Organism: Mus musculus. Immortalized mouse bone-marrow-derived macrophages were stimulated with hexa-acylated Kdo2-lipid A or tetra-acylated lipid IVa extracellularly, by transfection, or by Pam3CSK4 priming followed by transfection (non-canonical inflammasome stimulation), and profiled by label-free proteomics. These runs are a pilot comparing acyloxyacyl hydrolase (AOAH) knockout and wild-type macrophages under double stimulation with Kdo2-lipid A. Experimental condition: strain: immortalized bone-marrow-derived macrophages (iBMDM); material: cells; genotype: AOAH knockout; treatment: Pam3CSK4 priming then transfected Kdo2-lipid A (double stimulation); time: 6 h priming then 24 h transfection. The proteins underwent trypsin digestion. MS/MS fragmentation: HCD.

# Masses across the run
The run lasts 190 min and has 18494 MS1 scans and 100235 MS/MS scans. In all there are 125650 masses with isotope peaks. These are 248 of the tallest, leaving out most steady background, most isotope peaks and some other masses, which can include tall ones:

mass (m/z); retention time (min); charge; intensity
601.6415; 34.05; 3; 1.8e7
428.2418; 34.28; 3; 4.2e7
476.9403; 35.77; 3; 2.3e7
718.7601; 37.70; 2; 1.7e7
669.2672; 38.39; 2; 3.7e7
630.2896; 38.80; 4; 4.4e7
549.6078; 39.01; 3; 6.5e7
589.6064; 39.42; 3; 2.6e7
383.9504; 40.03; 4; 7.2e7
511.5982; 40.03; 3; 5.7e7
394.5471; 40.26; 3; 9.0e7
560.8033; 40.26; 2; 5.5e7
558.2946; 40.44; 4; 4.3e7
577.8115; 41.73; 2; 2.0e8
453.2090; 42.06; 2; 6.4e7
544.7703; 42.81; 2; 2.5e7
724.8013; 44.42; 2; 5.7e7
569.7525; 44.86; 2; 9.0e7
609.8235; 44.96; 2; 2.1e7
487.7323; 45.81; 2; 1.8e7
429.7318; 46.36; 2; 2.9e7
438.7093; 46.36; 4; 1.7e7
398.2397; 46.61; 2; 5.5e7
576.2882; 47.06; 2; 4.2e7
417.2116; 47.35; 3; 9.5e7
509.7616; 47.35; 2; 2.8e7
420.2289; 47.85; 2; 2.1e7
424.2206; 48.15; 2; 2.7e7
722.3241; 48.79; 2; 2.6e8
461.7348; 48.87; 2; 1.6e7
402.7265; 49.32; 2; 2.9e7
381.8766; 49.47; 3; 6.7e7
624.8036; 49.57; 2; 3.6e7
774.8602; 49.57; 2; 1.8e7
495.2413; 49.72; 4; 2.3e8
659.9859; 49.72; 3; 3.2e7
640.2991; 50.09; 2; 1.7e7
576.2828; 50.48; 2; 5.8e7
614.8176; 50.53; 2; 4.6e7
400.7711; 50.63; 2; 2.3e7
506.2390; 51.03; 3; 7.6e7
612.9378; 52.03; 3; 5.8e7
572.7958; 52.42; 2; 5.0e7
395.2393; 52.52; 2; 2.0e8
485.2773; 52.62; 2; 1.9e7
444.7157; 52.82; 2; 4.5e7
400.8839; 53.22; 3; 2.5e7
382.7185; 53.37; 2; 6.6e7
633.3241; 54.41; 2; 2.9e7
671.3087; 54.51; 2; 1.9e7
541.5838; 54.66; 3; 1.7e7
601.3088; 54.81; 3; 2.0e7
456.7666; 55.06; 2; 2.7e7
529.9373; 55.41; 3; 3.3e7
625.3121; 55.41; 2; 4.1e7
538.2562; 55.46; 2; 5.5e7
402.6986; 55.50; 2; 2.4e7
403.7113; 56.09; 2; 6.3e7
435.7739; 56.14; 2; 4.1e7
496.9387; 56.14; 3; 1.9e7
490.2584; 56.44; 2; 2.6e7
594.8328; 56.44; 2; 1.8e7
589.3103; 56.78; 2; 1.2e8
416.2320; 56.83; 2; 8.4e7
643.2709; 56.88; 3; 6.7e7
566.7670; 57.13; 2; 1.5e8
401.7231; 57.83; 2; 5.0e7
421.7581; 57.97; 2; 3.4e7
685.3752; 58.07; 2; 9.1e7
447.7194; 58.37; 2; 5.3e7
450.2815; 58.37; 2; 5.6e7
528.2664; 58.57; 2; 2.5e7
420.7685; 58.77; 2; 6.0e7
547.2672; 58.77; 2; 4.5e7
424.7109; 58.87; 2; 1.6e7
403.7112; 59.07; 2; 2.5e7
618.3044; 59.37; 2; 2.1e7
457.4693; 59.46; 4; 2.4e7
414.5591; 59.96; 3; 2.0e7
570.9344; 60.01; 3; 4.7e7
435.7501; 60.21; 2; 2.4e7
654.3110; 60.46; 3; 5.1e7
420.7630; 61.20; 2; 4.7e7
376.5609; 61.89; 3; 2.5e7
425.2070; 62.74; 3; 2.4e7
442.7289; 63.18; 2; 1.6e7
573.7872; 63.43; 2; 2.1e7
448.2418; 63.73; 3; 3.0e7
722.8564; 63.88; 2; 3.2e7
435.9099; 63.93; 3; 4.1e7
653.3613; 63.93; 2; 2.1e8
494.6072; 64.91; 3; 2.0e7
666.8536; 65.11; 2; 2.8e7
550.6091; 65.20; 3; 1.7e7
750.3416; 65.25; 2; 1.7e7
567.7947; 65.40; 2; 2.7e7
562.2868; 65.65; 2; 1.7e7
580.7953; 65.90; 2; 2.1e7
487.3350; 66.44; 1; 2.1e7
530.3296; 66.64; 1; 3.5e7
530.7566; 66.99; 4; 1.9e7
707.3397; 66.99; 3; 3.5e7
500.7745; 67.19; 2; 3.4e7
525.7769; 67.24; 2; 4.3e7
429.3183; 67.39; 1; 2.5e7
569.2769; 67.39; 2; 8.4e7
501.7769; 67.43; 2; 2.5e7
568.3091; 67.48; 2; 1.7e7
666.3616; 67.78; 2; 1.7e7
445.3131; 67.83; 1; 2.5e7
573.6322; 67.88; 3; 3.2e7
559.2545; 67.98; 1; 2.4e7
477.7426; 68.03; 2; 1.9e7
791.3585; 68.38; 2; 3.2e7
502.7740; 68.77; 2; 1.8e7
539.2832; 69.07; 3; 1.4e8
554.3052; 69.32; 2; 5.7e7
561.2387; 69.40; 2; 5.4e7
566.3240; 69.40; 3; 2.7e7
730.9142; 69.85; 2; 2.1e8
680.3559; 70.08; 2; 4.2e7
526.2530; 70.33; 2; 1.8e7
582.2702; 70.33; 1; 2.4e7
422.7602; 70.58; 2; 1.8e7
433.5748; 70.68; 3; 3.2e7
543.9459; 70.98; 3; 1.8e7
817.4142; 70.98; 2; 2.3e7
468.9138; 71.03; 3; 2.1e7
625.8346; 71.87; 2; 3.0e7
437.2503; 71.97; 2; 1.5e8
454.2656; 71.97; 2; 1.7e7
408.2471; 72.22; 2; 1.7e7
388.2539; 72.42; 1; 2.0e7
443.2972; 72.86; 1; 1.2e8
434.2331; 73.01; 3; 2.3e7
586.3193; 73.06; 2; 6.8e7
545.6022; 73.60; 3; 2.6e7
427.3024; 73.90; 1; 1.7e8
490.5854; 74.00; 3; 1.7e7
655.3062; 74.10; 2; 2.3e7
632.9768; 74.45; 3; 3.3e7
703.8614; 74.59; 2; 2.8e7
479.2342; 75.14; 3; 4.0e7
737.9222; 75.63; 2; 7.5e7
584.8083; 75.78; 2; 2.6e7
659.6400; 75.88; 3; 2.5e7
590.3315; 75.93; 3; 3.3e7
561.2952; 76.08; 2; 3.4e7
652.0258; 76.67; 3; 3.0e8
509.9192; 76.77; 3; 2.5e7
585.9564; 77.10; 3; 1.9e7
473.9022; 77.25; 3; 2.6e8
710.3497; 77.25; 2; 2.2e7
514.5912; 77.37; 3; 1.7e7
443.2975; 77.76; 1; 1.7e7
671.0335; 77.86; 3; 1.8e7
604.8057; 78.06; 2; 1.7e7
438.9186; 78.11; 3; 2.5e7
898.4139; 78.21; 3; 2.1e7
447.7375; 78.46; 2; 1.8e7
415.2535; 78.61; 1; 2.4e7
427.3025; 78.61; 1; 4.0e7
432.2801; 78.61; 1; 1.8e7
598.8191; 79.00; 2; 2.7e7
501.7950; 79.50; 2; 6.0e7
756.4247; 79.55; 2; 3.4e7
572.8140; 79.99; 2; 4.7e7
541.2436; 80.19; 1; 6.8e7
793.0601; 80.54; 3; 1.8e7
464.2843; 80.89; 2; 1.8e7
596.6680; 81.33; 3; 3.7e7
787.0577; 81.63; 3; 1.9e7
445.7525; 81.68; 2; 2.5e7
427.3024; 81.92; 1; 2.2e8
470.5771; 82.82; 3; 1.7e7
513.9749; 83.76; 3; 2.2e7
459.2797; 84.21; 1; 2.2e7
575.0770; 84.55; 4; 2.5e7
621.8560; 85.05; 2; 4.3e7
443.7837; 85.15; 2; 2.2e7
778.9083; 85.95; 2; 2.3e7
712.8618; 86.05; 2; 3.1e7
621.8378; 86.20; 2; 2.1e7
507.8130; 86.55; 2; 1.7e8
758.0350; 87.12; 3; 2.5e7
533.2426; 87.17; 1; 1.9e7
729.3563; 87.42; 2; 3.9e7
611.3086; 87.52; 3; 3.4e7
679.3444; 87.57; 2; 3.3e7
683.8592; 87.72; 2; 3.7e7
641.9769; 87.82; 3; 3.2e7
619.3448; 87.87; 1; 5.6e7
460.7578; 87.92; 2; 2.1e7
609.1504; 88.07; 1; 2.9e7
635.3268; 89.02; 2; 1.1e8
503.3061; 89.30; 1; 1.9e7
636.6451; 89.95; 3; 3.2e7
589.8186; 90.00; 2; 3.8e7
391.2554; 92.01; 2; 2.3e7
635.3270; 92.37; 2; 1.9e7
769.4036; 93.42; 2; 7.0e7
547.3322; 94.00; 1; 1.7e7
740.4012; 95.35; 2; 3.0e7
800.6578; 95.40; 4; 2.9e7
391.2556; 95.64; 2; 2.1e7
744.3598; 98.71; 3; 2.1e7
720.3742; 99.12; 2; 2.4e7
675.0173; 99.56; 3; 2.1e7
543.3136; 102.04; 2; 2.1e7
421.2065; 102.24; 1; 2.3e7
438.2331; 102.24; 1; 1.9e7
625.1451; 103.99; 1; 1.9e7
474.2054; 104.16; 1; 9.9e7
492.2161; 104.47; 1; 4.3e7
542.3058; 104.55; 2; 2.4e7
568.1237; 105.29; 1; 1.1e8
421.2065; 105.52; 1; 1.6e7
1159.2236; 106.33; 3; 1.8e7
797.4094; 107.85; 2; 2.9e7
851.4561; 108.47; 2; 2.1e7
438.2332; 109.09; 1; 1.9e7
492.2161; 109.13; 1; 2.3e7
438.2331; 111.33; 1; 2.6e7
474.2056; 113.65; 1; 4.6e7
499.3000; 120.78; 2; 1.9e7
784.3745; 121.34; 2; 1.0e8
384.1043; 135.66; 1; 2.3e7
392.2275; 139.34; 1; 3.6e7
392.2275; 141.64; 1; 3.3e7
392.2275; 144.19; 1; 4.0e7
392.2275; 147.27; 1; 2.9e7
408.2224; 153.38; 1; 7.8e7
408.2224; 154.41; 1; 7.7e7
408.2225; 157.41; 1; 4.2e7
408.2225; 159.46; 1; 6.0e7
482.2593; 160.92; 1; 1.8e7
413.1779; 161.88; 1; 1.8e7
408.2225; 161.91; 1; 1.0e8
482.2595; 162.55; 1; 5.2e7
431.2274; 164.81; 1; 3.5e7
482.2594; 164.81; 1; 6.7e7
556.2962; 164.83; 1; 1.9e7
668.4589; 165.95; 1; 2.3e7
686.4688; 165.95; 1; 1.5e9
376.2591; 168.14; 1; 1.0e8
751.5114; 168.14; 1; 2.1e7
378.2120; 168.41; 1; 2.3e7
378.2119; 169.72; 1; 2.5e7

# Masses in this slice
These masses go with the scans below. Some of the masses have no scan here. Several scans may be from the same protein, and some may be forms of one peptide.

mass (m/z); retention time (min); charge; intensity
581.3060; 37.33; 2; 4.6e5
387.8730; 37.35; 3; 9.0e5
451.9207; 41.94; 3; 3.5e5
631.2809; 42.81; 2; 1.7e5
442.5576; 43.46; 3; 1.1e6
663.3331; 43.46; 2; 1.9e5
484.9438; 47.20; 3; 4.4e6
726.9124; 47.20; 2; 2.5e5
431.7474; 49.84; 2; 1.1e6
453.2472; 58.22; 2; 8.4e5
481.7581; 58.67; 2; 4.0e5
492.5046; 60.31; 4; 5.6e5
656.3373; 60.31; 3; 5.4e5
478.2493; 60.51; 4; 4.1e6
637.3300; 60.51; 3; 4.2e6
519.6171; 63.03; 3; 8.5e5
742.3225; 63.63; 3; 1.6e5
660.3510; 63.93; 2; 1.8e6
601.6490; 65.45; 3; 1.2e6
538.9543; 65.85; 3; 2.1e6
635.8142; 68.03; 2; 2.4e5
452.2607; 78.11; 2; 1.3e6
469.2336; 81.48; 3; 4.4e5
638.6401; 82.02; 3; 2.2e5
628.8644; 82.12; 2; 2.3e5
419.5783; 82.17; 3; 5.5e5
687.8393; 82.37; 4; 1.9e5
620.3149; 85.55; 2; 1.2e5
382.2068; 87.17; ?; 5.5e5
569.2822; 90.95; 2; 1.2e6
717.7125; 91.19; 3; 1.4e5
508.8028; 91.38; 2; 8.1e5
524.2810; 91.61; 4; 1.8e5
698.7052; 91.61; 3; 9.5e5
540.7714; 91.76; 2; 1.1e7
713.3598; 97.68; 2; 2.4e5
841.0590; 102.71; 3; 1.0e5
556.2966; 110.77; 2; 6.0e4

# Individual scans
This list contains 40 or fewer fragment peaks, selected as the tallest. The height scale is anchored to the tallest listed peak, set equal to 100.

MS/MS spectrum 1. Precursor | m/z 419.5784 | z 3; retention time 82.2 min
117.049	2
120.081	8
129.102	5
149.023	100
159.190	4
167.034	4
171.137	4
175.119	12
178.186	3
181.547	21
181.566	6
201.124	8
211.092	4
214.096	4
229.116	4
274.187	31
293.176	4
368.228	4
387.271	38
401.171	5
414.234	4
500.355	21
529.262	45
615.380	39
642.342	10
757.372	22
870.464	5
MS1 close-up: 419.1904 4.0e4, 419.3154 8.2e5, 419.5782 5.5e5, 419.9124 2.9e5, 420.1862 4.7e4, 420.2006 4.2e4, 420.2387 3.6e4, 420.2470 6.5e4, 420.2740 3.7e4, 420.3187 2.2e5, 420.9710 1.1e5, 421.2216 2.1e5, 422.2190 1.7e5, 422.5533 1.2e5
Potential peptides: {"KLGDDIDLIVR": "99%"}
Source protein: Eukaryotic translation initiation factor 3 subunit D (Eif3d, O70194)
Explained peaks: y1 = 175.119 | DI-28 internal = 201.124 | DI internal = 229.116 | y2 = 274.187 | y3 = 387.271 | b4 = 414.234 | y4 = 500.355 | b5 = 529.262 | y5 = 615.380 | b6 = 642.342 | b7 = 757.372 | b8 = 870.464

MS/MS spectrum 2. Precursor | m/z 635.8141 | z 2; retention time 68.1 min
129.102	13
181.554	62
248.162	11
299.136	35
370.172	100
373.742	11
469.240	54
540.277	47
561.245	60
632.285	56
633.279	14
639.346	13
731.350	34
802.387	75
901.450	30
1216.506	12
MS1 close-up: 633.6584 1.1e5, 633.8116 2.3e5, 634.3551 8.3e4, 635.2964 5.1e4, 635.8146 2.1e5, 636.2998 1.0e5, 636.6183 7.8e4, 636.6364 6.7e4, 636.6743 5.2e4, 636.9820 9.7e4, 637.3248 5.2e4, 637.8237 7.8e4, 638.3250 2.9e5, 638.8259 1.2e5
Potential peptides: {"[+42.0106]-AAGGAVAVAPEC[+57.0215]R": "99%"}
Source protein: Muskelin (Mkln1, O89050)
Explained peaks: b4 = 299.136 | b5 = 370.172 | b6 = 469.240 | b7 = 540.277 | y4 = 561.245 | y5 = 632.285 | b8 = 639.346 | y6 = 731.350 | y7 = 802.387 | y8 = 901.450

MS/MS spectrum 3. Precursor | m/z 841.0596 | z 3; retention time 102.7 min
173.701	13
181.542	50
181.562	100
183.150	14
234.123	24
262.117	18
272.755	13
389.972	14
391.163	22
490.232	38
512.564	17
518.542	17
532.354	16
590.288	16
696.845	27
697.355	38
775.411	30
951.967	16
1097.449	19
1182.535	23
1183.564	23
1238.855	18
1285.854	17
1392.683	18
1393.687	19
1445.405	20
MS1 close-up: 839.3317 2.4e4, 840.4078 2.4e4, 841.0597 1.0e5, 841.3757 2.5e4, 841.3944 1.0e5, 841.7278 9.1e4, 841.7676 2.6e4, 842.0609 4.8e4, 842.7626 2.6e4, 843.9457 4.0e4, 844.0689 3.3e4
Potential peptides: {"[+57.0215]-GFEVVYM[+15.9949]TEPIDEYC[+57.0215]VQQLK": "35%"}
Source protein: Heat shock protein HSP 90-beta (Hsp90ab1, P11499), if the peptide is right
Explained peaks: a2 = 234.123 | b2 = 262.117 | b3 = 391.163 | b4 = 490.232 | y11^2+ = 696.845 | y6 = 775.411 | y9 = 1182.535 | y11 = 1392.683 | y11 iso1 = 1393.687

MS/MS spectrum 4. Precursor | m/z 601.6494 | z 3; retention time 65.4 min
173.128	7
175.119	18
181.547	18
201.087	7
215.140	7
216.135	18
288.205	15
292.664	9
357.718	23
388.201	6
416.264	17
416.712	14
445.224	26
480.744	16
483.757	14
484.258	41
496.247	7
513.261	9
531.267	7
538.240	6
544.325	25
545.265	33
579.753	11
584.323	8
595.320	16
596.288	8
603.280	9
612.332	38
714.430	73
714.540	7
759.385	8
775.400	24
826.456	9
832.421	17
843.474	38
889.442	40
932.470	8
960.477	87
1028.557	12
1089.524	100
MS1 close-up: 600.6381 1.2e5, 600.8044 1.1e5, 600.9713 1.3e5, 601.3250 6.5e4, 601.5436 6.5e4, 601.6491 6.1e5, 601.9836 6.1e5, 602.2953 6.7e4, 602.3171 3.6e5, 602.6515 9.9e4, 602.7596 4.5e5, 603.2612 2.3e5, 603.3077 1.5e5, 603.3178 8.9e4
Potential peptides: {"RPC[+57.0215]VVYGGAEIGQQIR": "99%"}
Source protein: ATP-dependent RNA helicase DDX3X (Ddx3x, Q62167)
Explained peaks: y1 = 175.119 | AE internal = 201.087 | y2 = 288.205 | y5-17^2+ = 292.664 | y6^2+ = 357.718 | b6^2+ = 388.201 | y3 = 416.264 | b7^2+ = 416.712 | b8^2+ = 445.224 | b9^2+ = 480.744 | b4 = 513.261 | y4 = 544.325 | b10^2+ = 545.265 | y5-17 = 584.323 | b5 = 612.332 | y6 = 714.430 | b6 = 775.400 | y7-17 = 826.456 | b7 = 832.421 | y7 = 843.474 | b8 = 889.442 | b9 = 960.477 | y10 = 1028.557 | b10 = 1089.524

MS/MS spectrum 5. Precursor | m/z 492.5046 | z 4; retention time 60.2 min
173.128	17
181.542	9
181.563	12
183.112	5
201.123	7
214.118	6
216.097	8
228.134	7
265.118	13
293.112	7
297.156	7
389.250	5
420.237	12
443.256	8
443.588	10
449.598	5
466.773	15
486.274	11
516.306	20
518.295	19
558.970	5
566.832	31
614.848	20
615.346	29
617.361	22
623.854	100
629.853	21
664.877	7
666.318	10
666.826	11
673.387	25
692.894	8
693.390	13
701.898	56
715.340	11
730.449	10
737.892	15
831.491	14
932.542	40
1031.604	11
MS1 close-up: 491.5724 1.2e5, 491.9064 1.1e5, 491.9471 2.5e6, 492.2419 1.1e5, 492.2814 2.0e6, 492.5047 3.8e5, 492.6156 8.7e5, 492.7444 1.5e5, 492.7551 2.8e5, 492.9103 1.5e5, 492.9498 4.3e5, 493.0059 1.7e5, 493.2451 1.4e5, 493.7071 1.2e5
Potential peptides: no peptide assigned

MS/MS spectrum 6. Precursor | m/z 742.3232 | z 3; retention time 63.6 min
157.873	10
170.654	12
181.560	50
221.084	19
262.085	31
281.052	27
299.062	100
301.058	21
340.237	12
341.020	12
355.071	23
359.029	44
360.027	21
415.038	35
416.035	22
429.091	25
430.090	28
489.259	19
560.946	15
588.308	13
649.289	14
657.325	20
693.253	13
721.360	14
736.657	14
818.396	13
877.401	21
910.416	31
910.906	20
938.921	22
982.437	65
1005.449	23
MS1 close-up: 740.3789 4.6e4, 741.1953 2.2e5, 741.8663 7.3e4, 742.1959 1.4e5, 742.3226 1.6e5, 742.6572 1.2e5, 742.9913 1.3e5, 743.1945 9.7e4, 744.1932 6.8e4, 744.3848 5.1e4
Potential peptides: {"TC[+57.0215]SGPSNKDC[+57.0215]IQC[+57.0215]EVGWAR": "90%"}
Source protein: Protein disulfide isomerase Creld2 (Creld2, Q9CYA0)
Explained peaks: b2 = 262.085 | y4 = 489.259 | precursor-17^3+ = 736.657 | y7 = 877.401 | y15^2+ = 910.416 | y16^2+ = 938.921 | y17^2+ = 982.437 | y8 = 1005.449

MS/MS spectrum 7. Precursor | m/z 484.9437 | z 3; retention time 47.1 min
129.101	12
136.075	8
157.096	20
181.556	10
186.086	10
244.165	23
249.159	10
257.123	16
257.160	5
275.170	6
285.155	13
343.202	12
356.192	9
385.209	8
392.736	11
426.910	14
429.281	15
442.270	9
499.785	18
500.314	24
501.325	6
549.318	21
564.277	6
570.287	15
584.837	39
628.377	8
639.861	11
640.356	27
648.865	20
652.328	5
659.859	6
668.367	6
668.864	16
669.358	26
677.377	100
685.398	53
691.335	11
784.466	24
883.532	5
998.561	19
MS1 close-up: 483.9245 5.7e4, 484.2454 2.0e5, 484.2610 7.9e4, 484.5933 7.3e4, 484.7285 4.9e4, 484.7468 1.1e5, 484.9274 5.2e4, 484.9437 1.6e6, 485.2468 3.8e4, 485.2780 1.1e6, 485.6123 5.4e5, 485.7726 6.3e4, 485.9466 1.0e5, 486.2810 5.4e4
Potential peptides: {"VGQAVDVVGQAGKPK": "99%"}
Source protein: 26S proteasome non-ATPase regulatory subunit 2 (Psmd2, Q8VDM4)
Explained peaks: a2 = 129.101 | b2 = 157.096 | GQ internal = 186.086 | y2 = 244.165 | GQA internal = 257.123 | a3 = 257.160 | b3 = 285.155 | y7^2+ = 343.202 | b4 = 356.192 | AVDV internal = 385.209 | y8^2+ = 392.736 | y4 = 429.281 | y9^2+ = 442.270 | y10^2+ = 499.785 | y5 = 500.314 | y11^2+ = 549.318 | b6 = 570.287 | y12^2+ = 584.837 | y6 = 628.377 | y13-18^2+ = 639.861 | y13-17^2+ = 640.356 | y13^2+ = 648.865 | b7-17 = 652.328 | y7-17 = 668.367 | y14-17^2+ = 668.864 | b7 = 669.358 | y14^2+ = 677.377 | y7 = 685.398 | y8 = 784.466 | y9 = 883.532 | y10 = 998.561

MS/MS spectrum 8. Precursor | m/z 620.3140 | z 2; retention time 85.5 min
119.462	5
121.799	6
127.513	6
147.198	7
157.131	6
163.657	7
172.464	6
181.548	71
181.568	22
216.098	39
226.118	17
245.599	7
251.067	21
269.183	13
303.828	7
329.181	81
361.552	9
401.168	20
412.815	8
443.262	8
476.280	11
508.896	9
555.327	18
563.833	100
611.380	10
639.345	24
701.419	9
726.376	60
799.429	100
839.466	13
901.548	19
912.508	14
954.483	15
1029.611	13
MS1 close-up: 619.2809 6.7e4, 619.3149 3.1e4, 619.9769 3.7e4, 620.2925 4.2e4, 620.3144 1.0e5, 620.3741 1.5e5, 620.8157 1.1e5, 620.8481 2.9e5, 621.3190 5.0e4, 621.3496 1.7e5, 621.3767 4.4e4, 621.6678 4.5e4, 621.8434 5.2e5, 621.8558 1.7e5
Potential peptides: {"GDLDISYITSR": "99%"}
Source protein: Cyclin-G-associated kinase (Gak, Q99KY4)
Explained peaks: b4 = 401.168 | y4 = 476.280 | y5 = 639.345 | y6 = 726.376 | y7 = 839.466 | y8 = 954.483

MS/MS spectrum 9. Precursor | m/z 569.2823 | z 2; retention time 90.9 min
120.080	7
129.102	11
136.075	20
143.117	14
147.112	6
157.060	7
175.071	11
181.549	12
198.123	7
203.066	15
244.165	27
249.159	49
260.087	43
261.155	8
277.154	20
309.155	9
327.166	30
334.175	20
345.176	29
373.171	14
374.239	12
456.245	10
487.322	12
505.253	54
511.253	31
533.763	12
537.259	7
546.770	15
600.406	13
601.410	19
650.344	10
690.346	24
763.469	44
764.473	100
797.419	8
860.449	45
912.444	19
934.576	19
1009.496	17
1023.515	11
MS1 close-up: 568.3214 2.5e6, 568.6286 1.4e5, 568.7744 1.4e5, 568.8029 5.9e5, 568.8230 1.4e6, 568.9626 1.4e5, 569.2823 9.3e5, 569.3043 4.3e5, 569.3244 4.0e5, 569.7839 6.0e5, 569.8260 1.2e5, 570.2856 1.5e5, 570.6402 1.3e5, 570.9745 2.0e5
Potential peptides: unidentified

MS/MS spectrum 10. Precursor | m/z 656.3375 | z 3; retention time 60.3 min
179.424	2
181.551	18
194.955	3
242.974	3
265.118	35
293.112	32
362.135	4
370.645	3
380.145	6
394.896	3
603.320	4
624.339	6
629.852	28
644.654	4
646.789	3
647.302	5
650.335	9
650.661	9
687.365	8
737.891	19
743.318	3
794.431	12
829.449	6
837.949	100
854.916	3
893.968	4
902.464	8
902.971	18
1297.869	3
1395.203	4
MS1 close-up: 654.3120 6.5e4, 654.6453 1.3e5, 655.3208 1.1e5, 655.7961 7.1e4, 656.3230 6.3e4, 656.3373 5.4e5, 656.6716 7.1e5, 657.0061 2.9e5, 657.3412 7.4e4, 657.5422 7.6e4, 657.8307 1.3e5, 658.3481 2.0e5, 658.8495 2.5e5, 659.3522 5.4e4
Potential peptides: {"YESLTDPSKLDSGK[+57.0215]ELK": "15%", "YESLTDPSK[+57.0215]LDSGKELK": "10%", "YESLTDPSKLDSGKE[+57.0215]LK": "5%", "YESLTDPSKLD[+57.0215]SGKELK": "5%"}
Same sequence; the site is what is uncertain.
Source protein: Heat shock protein HSP 90-beta (Hsp90ab1, P11499), if the peptide is right
Explained peaks (first sequence): a2 = 265.118 | b2 = 293.112 | b3-18 = 362.135 | b3 = 380.145 | y11^2+ = 629.852 | precursor-18^3+ = 650.335 | precursor-17^3+ = 650.661 | y12^2+ = 687.365 | y13^2+ = 737.891 | y14^2+ = 794.431 | y15^2+ = 837.949 | y16^2+ = 902.464

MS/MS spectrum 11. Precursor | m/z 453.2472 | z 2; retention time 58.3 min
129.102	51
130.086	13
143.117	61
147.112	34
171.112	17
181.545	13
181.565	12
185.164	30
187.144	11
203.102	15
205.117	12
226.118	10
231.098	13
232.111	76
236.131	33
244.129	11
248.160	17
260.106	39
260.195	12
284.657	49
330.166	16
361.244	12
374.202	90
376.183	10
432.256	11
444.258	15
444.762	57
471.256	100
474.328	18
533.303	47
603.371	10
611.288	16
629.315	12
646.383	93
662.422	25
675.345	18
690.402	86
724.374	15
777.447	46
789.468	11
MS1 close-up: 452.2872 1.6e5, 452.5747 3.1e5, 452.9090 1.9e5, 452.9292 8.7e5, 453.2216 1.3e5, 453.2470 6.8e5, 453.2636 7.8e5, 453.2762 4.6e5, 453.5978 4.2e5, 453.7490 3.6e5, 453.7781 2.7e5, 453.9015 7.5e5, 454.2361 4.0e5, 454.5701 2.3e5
Potential peptides: {"C[+57.0215]VITISGR": "55%"}
Source protein: Cytosolic acyl coenzyme A thioester hydrolase (Acot7, Q91V12), if the peptide is right
Explained peaks: a2 = 232.111 | b2 = 260.106 | y4 = 432.256 | y5 = 533.303 | y6 = 646.383

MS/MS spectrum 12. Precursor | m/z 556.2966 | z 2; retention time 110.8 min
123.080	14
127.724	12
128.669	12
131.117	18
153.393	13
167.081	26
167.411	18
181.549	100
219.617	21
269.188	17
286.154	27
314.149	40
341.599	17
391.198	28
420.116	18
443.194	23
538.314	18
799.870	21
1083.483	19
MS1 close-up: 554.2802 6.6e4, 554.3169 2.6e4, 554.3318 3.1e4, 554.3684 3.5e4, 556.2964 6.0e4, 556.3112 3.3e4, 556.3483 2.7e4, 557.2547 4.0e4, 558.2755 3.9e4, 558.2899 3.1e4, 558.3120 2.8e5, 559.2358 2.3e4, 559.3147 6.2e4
Potential peptides: no reliable match

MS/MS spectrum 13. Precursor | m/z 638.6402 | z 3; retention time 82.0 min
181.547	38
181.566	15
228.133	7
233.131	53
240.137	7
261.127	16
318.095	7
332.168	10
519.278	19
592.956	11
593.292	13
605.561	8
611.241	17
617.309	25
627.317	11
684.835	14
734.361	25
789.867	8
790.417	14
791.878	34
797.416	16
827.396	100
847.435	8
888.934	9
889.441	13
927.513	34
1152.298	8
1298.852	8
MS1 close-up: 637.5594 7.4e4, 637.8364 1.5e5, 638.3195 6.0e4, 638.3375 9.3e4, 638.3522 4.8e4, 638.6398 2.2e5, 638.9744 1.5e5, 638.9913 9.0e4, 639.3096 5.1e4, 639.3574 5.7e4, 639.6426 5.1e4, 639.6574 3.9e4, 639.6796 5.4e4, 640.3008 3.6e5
Potential peptides: {"M[+15.9949]IADVDTDSPREVFFR": "90%"}
Source protein: Apoptosis regulator BAX (Bax, Q07813)
Explained peaks: a2 = 233.131 | b2 = 261.127 | b3 = 332.168 | y8^2+ = 519.278 | precursor-64^3+ = 617.309 | y10^2+ = 627.317 | y11^2+ = 684.835 | y12^2+ = 734.361 | y13^2+ = 791.878 | y14^2+ = 827.396

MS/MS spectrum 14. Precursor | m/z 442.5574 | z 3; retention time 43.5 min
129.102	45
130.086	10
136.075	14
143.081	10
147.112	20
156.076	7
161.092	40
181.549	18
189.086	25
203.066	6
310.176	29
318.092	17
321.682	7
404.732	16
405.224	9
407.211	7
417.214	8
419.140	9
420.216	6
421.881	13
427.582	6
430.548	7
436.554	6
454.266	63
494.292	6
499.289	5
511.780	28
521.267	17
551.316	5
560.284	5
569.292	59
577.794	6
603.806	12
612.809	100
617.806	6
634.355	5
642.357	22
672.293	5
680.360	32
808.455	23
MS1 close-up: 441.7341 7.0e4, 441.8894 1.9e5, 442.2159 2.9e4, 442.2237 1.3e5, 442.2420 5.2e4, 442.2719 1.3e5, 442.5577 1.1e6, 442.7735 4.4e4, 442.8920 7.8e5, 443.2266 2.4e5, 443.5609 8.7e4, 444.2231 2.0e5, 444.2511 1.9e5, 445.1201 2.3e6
Potential peptides: {"TSDDVKEQIYK": "99%"}
Source protein: Small ribosomal subunit protein uS15 (Rps13, P62301)
Explained peaks: y1-18 = 129.102 | y1-17 = 130.086 | imm(Y) = 136.075 | y1 = 147.112 | a2 = 161.092 | b2 = 189.086 | SD internal = 203.066 | y2 = 310.176 | SDD internal = 318.092 | y6^2+ = 404.732 | b4 = 419.140 | precursor-18^3+ = 436.554 | y7^2+ = 454.266 | KEQI internal = 499.289 | y8^2+ = 511.780 | y4 = 551.316 | y9-18^2+ = 560.284 | y9^2+ = 569.292 | y10-18^2+ = 603.806 | y10^2+ = 612.809 | y5 = 680.360 | y6 = 808.455

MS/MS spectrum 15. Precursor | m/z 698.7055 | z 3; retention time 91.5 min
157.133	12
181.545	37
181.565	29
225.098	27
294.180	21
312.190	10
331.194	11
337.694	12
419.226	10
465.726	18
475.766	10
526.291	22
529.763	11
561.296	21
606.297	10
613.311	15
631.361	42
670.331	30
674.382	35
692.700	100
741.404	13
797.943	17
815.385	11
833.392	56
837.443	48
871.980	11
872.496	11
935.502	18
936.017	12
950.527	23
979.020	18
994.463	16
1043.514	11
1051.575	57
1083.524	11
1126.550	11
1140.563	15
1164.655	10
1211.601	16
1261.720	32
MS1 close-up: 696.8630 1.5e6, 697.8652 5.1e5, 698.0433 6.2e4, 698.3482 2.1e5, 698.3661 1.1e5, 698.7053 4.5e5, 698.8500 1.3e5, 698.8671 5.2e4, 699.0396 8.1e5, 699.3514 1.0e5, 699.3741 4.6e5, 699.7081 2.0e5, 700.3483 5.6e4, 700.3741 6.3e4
Potential peptides: {"HSQFIGYPITLYLEKER": "99%"}
Source protein: Heat shock protein HSP 90-beta (Hsp90ab1, P11499)
Explained peaks: b2 = 225.098 | PIT-18 internal = 294.180 | PIT internal = 312.190 | y5^2+ = 337.694 | y6^2+ = 419.226 | b8^2+ = 465.726 | y7^2+ = 475.766 | y8^2+ = 526.291 | y4 = 561.296 | b5 = 613.311 | y10^2+ = 631.361 | b6 = 670.331 | y5 = 674.382 | precursor-18^3+ = 692.700 | y12^2+ = 741.404 | y13^2+ = 797.943 | b7-18 = 815.385 | b7 = 833.392 | y6 = 837.443 | y15^2+ = 935.502 | y7 = 950.527 | y16^2+ = 979.020 | y8 = 1051.575 | y9 = 1164.655 | y10 = 1261.720

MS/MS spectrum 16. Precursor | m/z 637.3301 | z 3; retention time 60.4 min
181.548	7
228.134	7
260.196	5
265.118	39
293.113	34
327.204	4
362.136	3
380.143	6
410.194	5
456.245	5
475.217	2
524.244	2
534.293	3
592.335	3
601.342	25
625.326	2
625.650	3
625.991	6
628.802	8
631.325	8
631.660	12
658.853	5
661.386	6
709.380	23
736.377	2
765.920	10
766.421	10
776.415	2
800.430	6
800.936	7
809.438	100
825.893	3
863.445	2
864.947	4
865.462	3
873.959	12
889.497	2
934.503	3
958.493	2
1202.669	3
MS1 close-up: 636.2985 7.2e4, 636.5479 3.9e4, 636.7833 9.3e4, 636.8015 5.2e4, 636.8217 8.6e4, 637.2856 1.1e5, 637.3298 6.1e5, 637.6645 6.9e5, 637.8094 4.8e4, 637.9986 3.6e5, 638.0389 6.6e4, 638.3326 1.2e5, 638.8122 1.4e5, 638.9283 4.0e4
Potential peptides: {"YESLTDPSKLDSGKELK": "99%"}
Source protein: Heat shock protein HSP 90-beta (Hsp90ab1, P11499)
Explained peaks: y2 = 260.196 | a2 = 265.118 | b2 = 293.113 | b3-18 = 362.136 | b3 = 380.143 | b4-18 = 475.217 | y11-18^2+ = 592.335 | y11^2+ = 601.342 | precursor-18^3+ = 631.325 | precursor-17^3+ = 631.660 | y12^2+ = 658.853 | y6 = 661.386 | y13^2+ = 709.380 | y14^2+ = 765.920 | y14^2+ iso1 = 766.421 | y7 = 776.415 | y15-18^2+ = 800.430 | y15-18^2+ iso1 = 800.936 | y15^2+ = 809.438 | b15^2+ = 825.893 | y16-18^2+ = 864.947 | y16^2+ = 873.959 | y8 = 889.497

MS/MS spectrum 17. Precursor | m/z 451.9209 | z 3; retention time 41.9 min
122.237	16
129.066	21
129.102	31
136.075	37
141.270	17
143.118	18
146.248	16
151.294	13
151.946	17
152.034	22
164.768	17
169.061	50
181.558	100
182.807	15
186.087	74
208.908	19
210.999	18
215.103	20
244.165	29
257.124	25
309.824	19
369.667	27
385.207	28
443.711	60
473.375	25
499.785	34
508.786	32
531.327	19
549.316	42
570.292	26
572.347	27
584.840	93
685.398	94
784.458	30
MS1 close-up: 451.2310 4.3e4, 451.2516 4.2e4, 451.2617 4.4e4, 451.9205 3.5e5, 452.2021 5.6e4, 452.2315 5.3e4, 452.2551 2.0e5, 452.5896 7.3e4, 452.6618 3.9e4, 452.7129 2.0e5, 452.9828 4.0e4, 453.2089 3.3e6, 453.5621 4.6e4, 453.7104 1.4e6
Against scan 7, this peptide measures about 99.07 Da lighter. The peaks in common include that scan's y2, y7, y8, y10^2+, y11^2+ and y12^2+. Moved by the same mass: that scan's b3 to 186.087 (b2 here), b4 to 257.124 (b3 here), b7 to 570.292 (b6 here).
Potential peptides: {"GQAVDVVGQAGKPK": "90%"}
Source protein: 26S proteasome non-ATPase regulatory subunit 2 (Psmd2, Q8VDM4)
Explained peaks: AG internal = 129.066 | y1-18 = 129.102 | b2-17 = 169.061 | b2 = 186.087 | VD internal = 215.103 | y2 = 244.165 | b3 = 257.124 | AVDV internal = 385.207 | y10^2+ = 499.785 | y11^2+ = 549.316 | b6 = 570.292 | y12^2+ = 584.840 | y7 = 685.398 | y8 = 784.458

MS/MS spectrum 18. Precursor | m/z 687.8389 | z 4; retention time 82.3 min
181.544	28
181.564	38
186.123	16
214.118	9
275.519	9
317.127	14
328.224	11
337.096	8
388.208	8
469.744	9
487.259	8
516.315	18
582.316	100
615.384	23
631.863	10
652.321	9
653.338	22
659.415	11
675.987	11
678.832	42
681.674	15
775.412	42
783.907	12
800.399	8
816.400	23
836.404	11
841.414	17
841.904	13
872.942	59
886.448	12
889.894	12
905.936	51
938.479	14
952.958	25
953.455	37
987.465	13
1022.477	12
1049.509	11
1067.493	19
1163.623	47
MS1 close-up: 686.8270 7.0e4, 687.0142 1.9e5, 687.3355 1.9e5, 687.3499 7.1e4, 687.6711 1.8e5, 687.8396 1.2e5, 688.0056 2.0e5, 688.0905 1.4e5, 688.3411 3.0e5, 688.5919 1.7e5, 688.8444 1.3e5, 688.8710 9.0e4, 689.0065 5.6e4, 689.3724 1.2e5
Potential peptides: {"KRGFEVVYM[+15.9949]TEPIDEYC[+57.0215]VQQLK": "90%"}
Source protein: Heat shock protein HSP 90-beta (Hsp90ab1, P11499)
Explained peaks: y6^2+ = 388.208 | y7^2+ = 469.744 | y4 = 516.315 | y5 = 615.384 | b11^2+ = 678.832 | y6 = 775.412 | b13^2+ = 783.907 | b14^2+ = 841.414 | b15^2+ = 905.936 | y7 = 938.479 | b16^2+ = 987.465 | y8-18 = 1049.509 | b17^2+ = 1067.493 | b10-64 = 1163.623

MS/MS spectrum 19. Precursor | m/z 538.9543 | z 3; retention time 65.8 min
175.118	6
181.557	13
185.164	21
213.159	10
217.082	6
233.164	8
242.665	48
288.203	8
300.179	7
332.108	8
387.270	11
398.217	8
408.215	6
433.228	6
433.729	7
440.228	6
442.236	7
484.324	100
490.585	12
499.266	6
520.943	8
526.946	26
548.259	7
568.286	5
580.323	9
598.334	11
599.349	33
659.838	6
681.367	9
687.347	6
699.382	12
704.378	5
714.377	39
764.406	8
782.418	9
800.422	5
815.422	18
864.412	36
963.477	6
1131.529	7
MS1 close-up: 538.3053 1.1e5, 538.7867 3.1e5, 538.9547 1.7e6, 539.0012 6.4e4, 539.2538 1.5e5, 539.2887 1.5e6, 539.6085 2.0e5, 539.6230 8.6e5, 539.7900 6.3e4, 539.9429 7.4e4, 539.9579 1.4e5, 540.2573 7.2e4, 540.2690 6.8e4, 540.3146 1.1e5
Potential peptides: {"IFHTVTTTDDPVIR": "99%"}
Source protein: Eukaryotic translation initiation factor 3 subunit D (Eif3d, O70194)
Explained peaks: y1 = 175.118 | VI-28 internal = 185.164 | VI internal = 213.159 | TD internal = 217.082 | a2 = 233.164 | y4^2+ = 242.665 | y2 = 288.203 | y5^2+ = 300.179 | TDD internal = 332.108 | y3 = 387.270 | b3 = 398.217 | y7^2+ = 408.215 | b8-18^2+ = 442.236 | y4 = 484.324 | b4 = 499.266 | b5-18 = 580.323 | b5 = 598.334 | y5 = 599.349 | b6-18 = 681.367 | b6 = 699.382 | y6 = 714.377 | b7-18 = 782.418 | b7 = 800.422 | y7 = 815.422 | b10 = 1131.529

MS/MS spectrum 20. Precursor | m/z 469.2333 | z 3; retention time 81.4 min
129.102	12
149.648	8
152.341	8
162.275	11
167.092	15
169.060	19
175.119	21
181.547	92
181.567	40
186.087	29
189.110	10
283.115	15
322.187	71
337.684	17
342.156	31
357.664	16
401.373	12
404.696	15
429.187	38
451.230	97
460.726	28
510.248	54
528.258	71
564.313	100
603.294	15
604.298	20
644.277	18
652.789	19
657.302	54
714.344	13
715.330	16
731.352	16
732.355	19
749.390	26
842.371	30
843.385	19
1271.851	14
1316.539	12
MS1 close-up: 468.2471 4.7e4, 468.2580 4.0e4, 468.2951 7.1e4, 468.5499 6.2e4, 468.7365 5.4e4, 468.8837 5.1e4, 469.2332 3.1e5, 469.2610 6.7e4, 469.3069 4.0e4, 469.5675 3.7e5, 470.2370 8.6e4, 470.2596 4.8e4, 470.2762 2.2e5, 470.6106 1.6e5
Potential peptides: {"[+57.0215]-HFSVEGQLEFR": "55%", "H[+57.0215]FSVEGQLEFR": "20%"}
Same sequence; the site is what is uncertain.
Source protein: Heat shock protein HSP 90-beta (Hsp90ab1, P11499) (or a close relative), if the peptide is right
Explained peaks (first sequence): a1 = 167.092 | y1 = 175.119 | GQ internal = 186.087 | y2 = 322.187 | y5-18^2+ = 337.684 | b2 = 342.156 | b6^2+ = 357.664 | b3 = 429.187 | y3 = 451.230 | b4-18 = 510.248 | b4 = 528.258 | y4 = 564.313 | b5 = 657.302 | y6 = 749.390 | b7 = 842.371

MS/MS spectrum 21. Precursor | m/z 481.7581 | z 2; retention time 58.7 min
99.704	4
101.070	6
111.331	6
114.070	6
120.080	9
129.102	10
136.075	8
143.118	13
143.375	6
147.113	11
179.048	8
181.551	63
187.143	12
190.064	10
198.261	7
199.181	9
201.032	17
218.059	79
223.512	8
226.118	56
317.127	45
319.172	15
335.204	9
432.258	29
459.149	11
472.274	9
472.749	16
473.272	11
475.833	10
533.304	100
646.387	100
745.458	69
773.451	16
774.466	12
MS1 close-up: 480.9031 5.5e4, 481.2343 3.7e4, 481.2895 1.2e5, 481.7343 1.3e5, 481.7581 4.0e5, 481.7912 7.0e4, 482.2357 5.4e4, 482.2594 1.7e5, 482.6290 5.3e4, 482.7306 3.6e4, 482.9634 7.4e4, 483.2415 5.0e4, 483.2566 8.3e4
Potential peptides: {"GC[+57.0215]VITISGR": "99%"}
Source protein: Cytosolic acyl coenzyme A thioester hydrolase (Acot7, Q91V12)
Explained peaks: a2 = 190.064 | b2 = 218.059 | b3 = 317.127 | y3 = 319.172 | y4 = 432.258 | precursor-18^2+ = 472.749 | y5 = 533.304 | y6 = 646.387 | y7 = 745.458

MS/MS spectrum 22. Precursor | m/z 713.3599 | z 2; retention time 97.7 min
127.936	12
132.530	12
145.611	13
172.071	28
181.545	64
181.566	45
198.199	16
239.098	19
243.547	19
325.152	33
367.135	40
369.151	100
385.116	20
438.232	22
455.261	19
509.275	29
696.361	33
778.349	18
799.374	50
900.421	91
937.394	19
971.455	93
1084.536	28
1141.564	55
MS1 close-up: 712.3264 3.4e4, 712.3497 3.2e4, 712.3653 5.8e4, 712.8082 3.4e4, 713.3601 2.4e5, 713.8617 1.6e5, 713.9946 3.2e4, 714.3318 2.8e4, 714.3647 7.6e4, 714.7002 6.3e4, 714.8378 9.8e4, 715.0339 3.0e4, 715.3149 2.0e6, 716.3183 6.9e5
Potential peptides: {"GNLGLATSFFNER": "99%"}
Source protein: ATP-dependent RNA helicase DDX3X (Ddx3x, Q62167) (or a close relative)
Explained peaks: b2 = 172.071 | b4-17 = 325.152 | b5-17 = 438.232 | b5 = 455.261 | b6-17 = 509.275 | b8-18 = 696.361 | y6 = 799.374 | y7 = 900.421 | y8 = 971.455 | y9 = 1084.536 | y10 = 1141.564

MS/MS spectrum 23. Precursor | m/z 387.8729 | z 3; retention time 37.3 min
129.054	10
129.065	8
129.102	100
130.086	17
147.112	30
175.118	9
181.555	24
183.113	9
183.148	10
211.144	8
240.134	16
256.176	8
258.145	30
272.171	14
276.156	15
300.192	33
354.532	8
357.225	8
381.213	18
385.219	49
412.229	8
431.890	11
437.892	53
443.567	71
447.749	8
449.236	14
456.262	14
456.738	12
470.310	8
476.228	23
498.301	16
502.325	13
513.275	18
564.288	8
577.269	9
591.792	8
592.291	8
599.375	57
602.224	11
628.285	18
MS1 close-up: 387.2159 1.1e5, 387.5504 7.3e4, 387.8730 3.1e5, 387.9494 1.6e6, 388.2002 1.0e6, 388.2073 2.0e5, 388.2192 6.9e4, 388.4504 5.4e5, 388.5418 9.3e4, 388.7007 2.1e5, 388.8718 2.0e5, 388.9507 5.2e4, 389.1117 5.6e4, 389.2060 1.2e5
Potential peptides: {"RVELSTGM[+15.9949]PR": "99%"}
Source protein: Serine/arginine-rich splicing factor 7 (Srsf7, Q8BL97)
Explained peaks: y1 = 175.118 | b2 = 256.176 | y2 = 272.171 | a3 = 357.225 | b3 = 385.219 | y4-64 = 412.229 | a4 = 470.310 | y4 = 476.228 | b4 = 498.301 | y5-64 = 513.275

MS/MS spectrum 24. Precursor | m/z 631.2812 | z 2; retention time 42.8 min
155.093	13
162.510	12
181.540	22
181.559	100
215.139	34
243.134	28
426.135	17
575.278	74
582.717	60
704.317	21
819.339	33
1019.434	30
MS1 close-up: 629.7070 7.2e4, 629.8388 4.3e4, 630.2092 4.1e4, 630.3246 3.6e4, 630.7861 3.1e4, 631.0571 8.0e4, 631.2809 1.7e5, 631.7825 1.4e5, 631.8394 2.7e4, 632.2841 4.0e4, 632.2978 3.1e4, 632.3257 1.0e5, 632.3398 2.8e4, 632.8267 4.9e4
Potential peptides: {"ELAEDEPSTDR": "90%"}
Source protein: Hepatoma-derived growth factor-related protein 2 (Hdgfl2, Q3UMU9)
Explained peaks: a2 = 215.139 | b2 = 243.134 | y5 = 575.278 | y6 = 704.317 | y7 = 819.339 | y9 = 1019.434

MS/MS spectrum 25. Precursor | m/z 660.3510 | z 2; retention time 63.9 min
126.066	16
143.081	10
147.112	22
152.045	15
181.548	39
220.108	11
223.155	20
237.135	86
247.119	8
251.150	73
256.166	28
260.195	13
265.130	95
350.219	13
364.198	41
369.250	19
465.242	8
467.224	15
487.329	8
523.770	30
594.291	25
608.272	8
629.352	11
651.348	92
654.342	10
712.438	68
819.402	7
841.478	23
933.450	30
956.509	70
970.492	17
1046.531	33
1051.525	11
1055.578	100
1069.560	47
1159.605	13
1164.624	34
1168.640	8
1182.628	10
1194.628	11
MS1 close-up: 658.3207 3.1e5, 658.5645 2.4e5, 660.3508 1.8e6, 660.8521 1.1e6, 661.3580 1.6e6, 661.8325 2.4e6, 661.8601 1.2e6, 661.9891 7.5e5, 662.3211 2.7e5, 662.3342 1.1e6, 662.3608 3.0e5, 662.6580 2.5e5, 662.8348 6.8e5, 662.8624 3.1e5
Potential peptides: no reliable match

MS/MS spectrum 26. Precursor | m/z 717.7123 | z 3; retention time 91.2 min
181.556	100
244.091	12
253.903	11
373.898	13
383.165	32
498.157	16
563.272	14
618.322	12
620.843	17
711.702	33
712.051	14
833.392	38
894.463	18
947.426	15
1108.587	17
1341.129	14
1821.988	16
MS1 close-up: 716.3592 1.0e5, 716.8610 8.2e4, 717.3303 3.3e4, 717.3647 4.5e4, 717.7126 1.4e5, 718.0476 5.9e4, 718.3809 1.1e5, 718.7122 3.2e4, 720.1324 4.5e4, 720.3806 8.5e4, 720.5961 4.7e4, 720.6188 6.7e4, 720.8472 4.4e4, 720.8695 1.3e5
Potential peptides: {"HSQFIGYPITLYLEK[+57.0215]ER": "20%", "HSQFIGYPITLYLE[+57.0215]KER": "10%", "HSQFIGYPITLYLEKE[+57.0215]R": "10%"}
Same sequence; the site is what is uncertain.
Source protein: Heat shock protein HSP 90-beta (Hsp90ab1, P11499), if the peptide is right
Explained peaks (first sequence): y4 = 618.322 | precursor-18^3+ = 711.702 | precursor-17^3+ = 712.051 | b7 = 833.392 | y6 = 894.463 | y8 = 1108.587

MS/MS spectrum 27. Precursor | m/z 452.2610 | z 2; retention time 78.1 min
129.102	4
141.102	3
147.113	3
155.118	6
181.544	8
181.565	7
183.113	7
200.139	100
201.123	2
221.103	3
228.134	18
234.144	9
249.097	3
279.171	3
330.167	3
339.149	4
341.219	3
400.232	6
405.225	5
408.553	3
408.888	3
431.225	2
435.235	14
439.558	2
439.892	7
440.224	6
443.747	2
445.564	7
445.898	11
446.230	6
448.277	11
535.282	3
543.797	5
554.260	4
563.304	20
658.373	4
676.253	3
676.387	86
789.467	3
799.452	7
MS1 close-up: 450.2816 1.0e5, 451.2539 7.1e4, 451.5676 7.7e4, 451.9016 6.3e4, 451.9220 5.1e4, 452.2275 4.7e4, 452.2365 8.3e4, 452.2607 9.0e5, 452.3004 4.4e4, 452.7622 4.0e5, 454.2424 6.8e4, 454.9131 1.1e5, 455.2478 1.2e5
Potential peptides: {"NILDTLSK": "99%"}
Source protein: 26S proteasome non-ATPase regulatory subunit 2 (Psmd2, Q8VDM4)
Explained peaks: y1-18 = 129.102 | y1 = 147.113 | LS-18 internal = 183.113 | a2 = 200.139 | LS internal = 201.123 | b2 = 228.134 | y2 = 234.144 | LDT internal = 330.167 | b3 = 341.219 | precursor-17^2+ = 443.747 | y4 = 448.277 | y5 = 563.304 | y6-18 = 658.373 | y6 = 676.387 | y7 = 789.467

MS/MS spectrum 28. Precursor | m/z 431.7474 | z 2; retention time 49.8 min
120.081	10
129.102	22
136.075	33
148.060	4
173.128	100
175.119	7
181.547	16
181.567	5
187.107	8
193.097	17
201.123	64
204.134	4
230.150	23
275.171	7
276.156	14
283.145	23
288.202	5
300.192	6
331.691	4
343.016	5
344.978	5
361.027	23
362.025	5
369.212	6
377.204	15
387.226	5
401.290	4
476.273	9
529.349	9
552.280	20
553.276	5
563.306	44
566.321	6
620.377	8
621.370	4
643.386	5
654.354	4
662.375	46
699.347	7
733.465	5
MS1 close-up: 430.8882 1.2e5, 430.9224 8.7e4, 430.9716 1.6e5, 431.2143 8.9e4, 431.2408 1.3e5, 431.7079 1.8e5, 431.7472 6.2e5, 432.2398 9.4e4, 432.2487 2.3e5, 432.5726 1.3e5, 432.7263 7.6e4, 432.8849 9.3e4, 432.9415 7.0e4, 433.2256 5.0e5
Potential peptides: {"SLVSVTKE": "99%"}
Source protein: Heat shock protein HSP 90-beta (Hsp90ab1, P11499)
Explained peaks: y1 = 148.060 | a2 = 173.128 | VS internal = 187.107 | b2 = 201.123 | TK internal = 230.150 | y2 = 276.156 | b3 = 300.192 | y6^2+ = 331.691 | b4-18 = 369.212 | y3 = 377.204 | b4 = 387.226 | y4 = 476.273 | y5 = 563.306 | y6 = 662.375

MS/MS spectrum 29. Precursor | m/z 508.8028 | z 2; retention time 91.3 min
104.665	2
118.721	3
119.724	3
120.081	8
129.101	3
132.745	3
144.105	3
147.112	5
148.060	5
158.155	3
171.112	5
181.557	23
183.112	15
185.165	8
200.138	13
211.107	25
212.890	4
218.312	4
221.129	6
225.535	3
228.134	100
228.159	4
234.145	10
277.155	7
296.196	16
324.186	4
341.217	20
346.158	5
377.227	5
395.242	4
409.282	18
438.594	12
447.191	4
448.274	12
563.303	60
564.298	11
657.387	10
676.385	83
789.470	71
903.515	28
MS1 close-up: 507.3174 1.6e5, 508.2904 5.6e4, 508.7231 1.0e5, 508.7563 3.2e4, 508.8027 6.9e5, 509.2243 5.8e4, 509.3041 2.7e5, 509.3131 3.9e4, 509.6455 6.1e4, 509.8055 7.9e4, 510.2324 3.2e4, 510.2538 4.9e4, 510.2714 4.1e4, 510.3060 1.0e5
Relative to scan 27, this peptide measures about 113.08 Da heavier. Shared peaks include that scan's y1, y2, y4, y5, y6 and y7. Moved by the same mass: that scan's b2 to 341.217 (b3 here).
Potential peptides: {"LNILDTLSK": "99%"}
Source protein: 26S proteasome non-ATPase regulatory subunit 2 (Psmd2, Q8VDM4)
Explained peaks: y1-18 = 129.101 | y1 = 147.112 | a2 = 200.138 | b2-17 = 211.107 | b2 = 228.134 | y2 = 234.145 | b3-17 = 324.186 | b3 = 341.217 | y7^2+ = 395.242 | y4 = 448.274 | y5 = 563.303 | y6 = 676.385 | y7 = 789.470 | y8 = 903.515

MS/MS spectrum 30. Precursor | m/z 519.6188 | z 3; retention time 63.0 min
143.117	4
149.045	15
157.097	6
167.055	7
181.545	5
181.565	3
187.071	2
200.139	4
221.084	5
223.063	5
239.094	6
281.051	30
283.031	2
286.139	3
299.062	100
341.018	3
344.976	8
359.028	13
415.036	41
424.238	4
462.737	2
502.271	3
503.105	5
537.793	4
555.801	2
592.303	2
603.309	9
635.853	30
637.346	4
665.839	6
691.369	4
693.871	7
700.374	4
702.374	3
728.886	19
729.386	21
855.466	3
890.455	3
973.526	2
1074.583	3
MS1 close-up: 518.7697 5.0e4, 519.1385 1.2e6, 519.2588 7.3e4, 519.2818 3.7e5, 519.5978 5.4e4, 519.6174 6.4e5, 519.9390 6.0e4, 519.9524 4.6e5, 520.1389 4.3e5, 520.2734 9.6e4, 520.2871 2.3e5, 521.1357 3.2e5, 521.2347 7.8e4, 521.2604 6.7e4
Potential peptides: {"VGEPVALSEEERLK as its M+1 isotope": "80%"}
Source protein: Splicing factor 3B subunit 2 (Sf3b2, Q3UJB0), if the peptide is right
Explained peaks: b2 = 157.097 | y3-17^2+ = 200.139 | b3 = 286.139 | y11^3+ = 424.238 | y8^2+ = 502.271 | y9^2+ = 537.793 | y11^2+ = 635.853 | y12-18^2+ = 691.369 | y12^2+ = 700.374 | y13^2+ = 728.886 | y13^2+ iso1 = 729.386 | y7 = 890.455 | y9 = 1074.583

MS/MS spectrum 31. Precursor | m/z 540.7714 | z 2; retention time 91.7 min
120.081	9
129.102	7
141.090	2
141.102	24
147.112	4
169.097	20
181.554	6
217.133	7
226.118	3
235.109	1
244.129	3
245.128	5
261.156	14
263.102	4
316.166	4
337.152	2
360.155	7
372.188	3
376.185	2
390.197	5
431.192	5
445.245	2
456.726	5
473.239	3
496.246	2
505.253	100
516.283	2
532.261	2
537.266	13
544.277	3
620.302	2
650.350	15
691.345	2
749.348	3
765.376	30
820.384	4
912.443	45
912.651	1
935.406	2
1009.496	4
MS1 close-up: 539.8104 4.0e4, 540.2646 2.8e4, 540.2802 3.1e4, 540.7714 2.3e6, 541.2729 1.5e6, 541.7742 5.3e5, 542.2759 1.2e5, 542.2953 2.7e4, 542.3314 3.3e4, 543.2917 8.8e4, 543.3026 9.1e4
Potential peptides: {"APFDLFENK": "99%"}
Source protein: Heat shock protein HSP 90-beta (Hsp90ab1, P11499)
Explained peaks: imm(F) = 120.081 | y1-18 = 129.102 | a2 = 141.102 | y1 = 147.112 | b2 = 169.097 | PF-28 internal = 217.133 | FD-28 internal = 235.109 | y2-17 = 244.129 | PF internal = 245.128 | y2 = 261.156 | FD internal = 263.102 | b3 = 316.166 | PFD internal = 360.155 | y3-18 = 372.188 | FDL internal = 376.185 | y3 = 390.197 | b4 = 431.192 | y7^2+ = 456.726 | PFDL internal = 473.239 | y8-18^2+ = 496.246 | y8^2+ = 505.253 | a5 = 516.283 | precursor-17^2+ = 532.261 | y4 = 537.266 | b5 = 544.277 | y5 = 650.350 | b6 = 691.345 | PFDLFE internal = 749.348 | y6 = 765.376 | b7 = 820.384 | y7 = 912.443 | y8 = 1009.496

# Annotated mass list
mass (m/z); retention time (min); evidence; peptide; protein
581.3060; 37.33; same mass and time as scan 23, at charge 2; RVELSTGM[+15.9949]PR; Srsf7
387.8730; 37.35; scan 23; RVELSTGM[+15.9949]PR; Srsf7
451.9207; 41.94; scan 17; GQAVDVVGQAGKPK; Psmd2
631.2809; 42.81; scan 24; ELAEDEPSTDR; Hdgfl2
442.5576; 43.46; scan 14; TSDDVKEQIYK; Rps13
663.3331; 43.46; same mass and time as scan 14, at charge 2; TSDDVKEQIYK; Rps13
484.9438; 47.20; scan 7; VGQAVDVVGQAGKPK; Psmd2
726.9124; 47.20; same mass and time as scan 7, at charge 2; VGQAVDVVGQAGKPK; Psmd2
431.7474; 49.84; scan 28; SLVSVTKE; Hsp90ab1
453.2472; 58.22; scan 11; C[+57.0215]VITISGR (uncertain); Acot7, if the peptide is right
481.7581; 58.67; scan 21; GC[+57.0215]VITISGR; Acot7
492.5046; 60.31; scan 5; unassigned; -
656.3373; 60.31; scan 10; YESLTDPSKLDSGK[+57.0215]ELK (only a guess); Hsp90ab1, if the peptide is right
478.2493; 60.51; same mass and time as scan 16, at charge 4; YESLTDPSKLDSGKELK; Hsp90ab1
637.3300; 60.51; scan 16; YESLTDPSKLDSGKELK; Hsp90ab1
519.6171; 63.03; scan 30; VGEPVALSEEERLK as its M+1 isotope (uncertain); Sf3b2, if the peptide is right
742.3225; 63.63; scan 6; TC[+57.0215]SGPSNKDC[+57.0215]IQC[+57.0215]EVGWAR; Creld2
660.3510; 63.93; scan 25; unassigned; -
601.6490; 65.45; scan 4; RPC[+57.0215]VVYGGAEIGQQIR; Ddx3x
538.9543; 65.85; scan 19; IFHTVTTTDDPVIR; Eif3d
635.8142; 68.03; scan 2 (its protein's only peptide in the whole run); [+42.0106]-AAGGAVAVAPEC[+57.0215]R; Mkln1 (rests on one peptide)
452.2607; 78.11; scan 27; NILDTLSK; Psmd2
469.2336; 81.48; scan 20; [+57.0215]-HFSVEGQLEFR (uncertain); Hsp90ab1 (or a close relative), if the peptide is right
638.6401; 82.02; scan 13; M[+15.9949]IADVDTDSPREVFFR; Bax
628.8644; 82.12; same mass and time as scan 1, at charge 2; KLGDDIDLIVR; Eif3d
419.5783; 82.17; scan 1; KLGDDIDLIVR; Eif3d
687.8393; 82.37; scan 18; KRGFEVVYM[+15.9949]TEPIDEYC[+57.0215]VQQLK; Hsp90ab1
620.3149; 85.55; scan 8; GDLDISYITSR; Gak
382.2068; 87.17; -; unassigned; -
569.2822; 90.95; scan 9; unassigned; -
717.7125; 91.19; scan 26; HSQFIGYPITLYLEK[+57.0215]ER (only a guess); Hsp90ab1, if the peptide is right
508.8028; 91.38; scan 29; LNILDTLSK; Psmd2
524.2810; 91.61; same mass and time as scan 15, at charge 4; HSQFIGYPITLYLEKER; Hsp90ab1
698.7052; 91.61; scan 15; HSQFIGYPITLYLEKER; Hsp90ab1
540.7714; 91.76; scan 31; APFDLFENK; Hsp90ab1
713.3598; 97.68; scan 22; GNLGLATSFFNER; Ddx3x (or a close relative)
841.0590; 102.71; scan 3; [+57.0215]-GFEVVYM[+15.9949]TEPIDEYC[+57.0215]VQQLK (only a guess); Hsp90ab1, if the peptide is right
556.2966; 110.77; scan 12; unassigned; -

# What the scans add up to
- Scans 1 and 19: 2 peptides of Eukaryotic translation initiation factor 3 subunit D (Eif3d, O70194). These scans cover residues 223-236 and 364-374 of its 548 residues.
- Scans 4 and 22: 2 peptides of ATP-dependent RNA helicase DDX3X (Ddx3x, Q62167). These scans cover residues 296-311 and 536-548 of its 662 residues. 1 of the peptides could also come from a close relative.
- Scans 7, 17, 27 and 29: 4 peptides of 26S proteasome non-ATPase regulatory subunit 2 (Psmd2, Q8VDM4). These scans cover residues 704-712 and 846-860 of its 908 residues.
- Scans 15, 16, 18, 28 and 31: 5 peptides of Heat shock protein HSP 90-beta (Hsp90ab1, P11499). These scans cover residues 56-72, 205-221, 339-347, 505-526 and 532-539 of its 724 residues. Scans 3, 10, 20 and 26 may belong here too.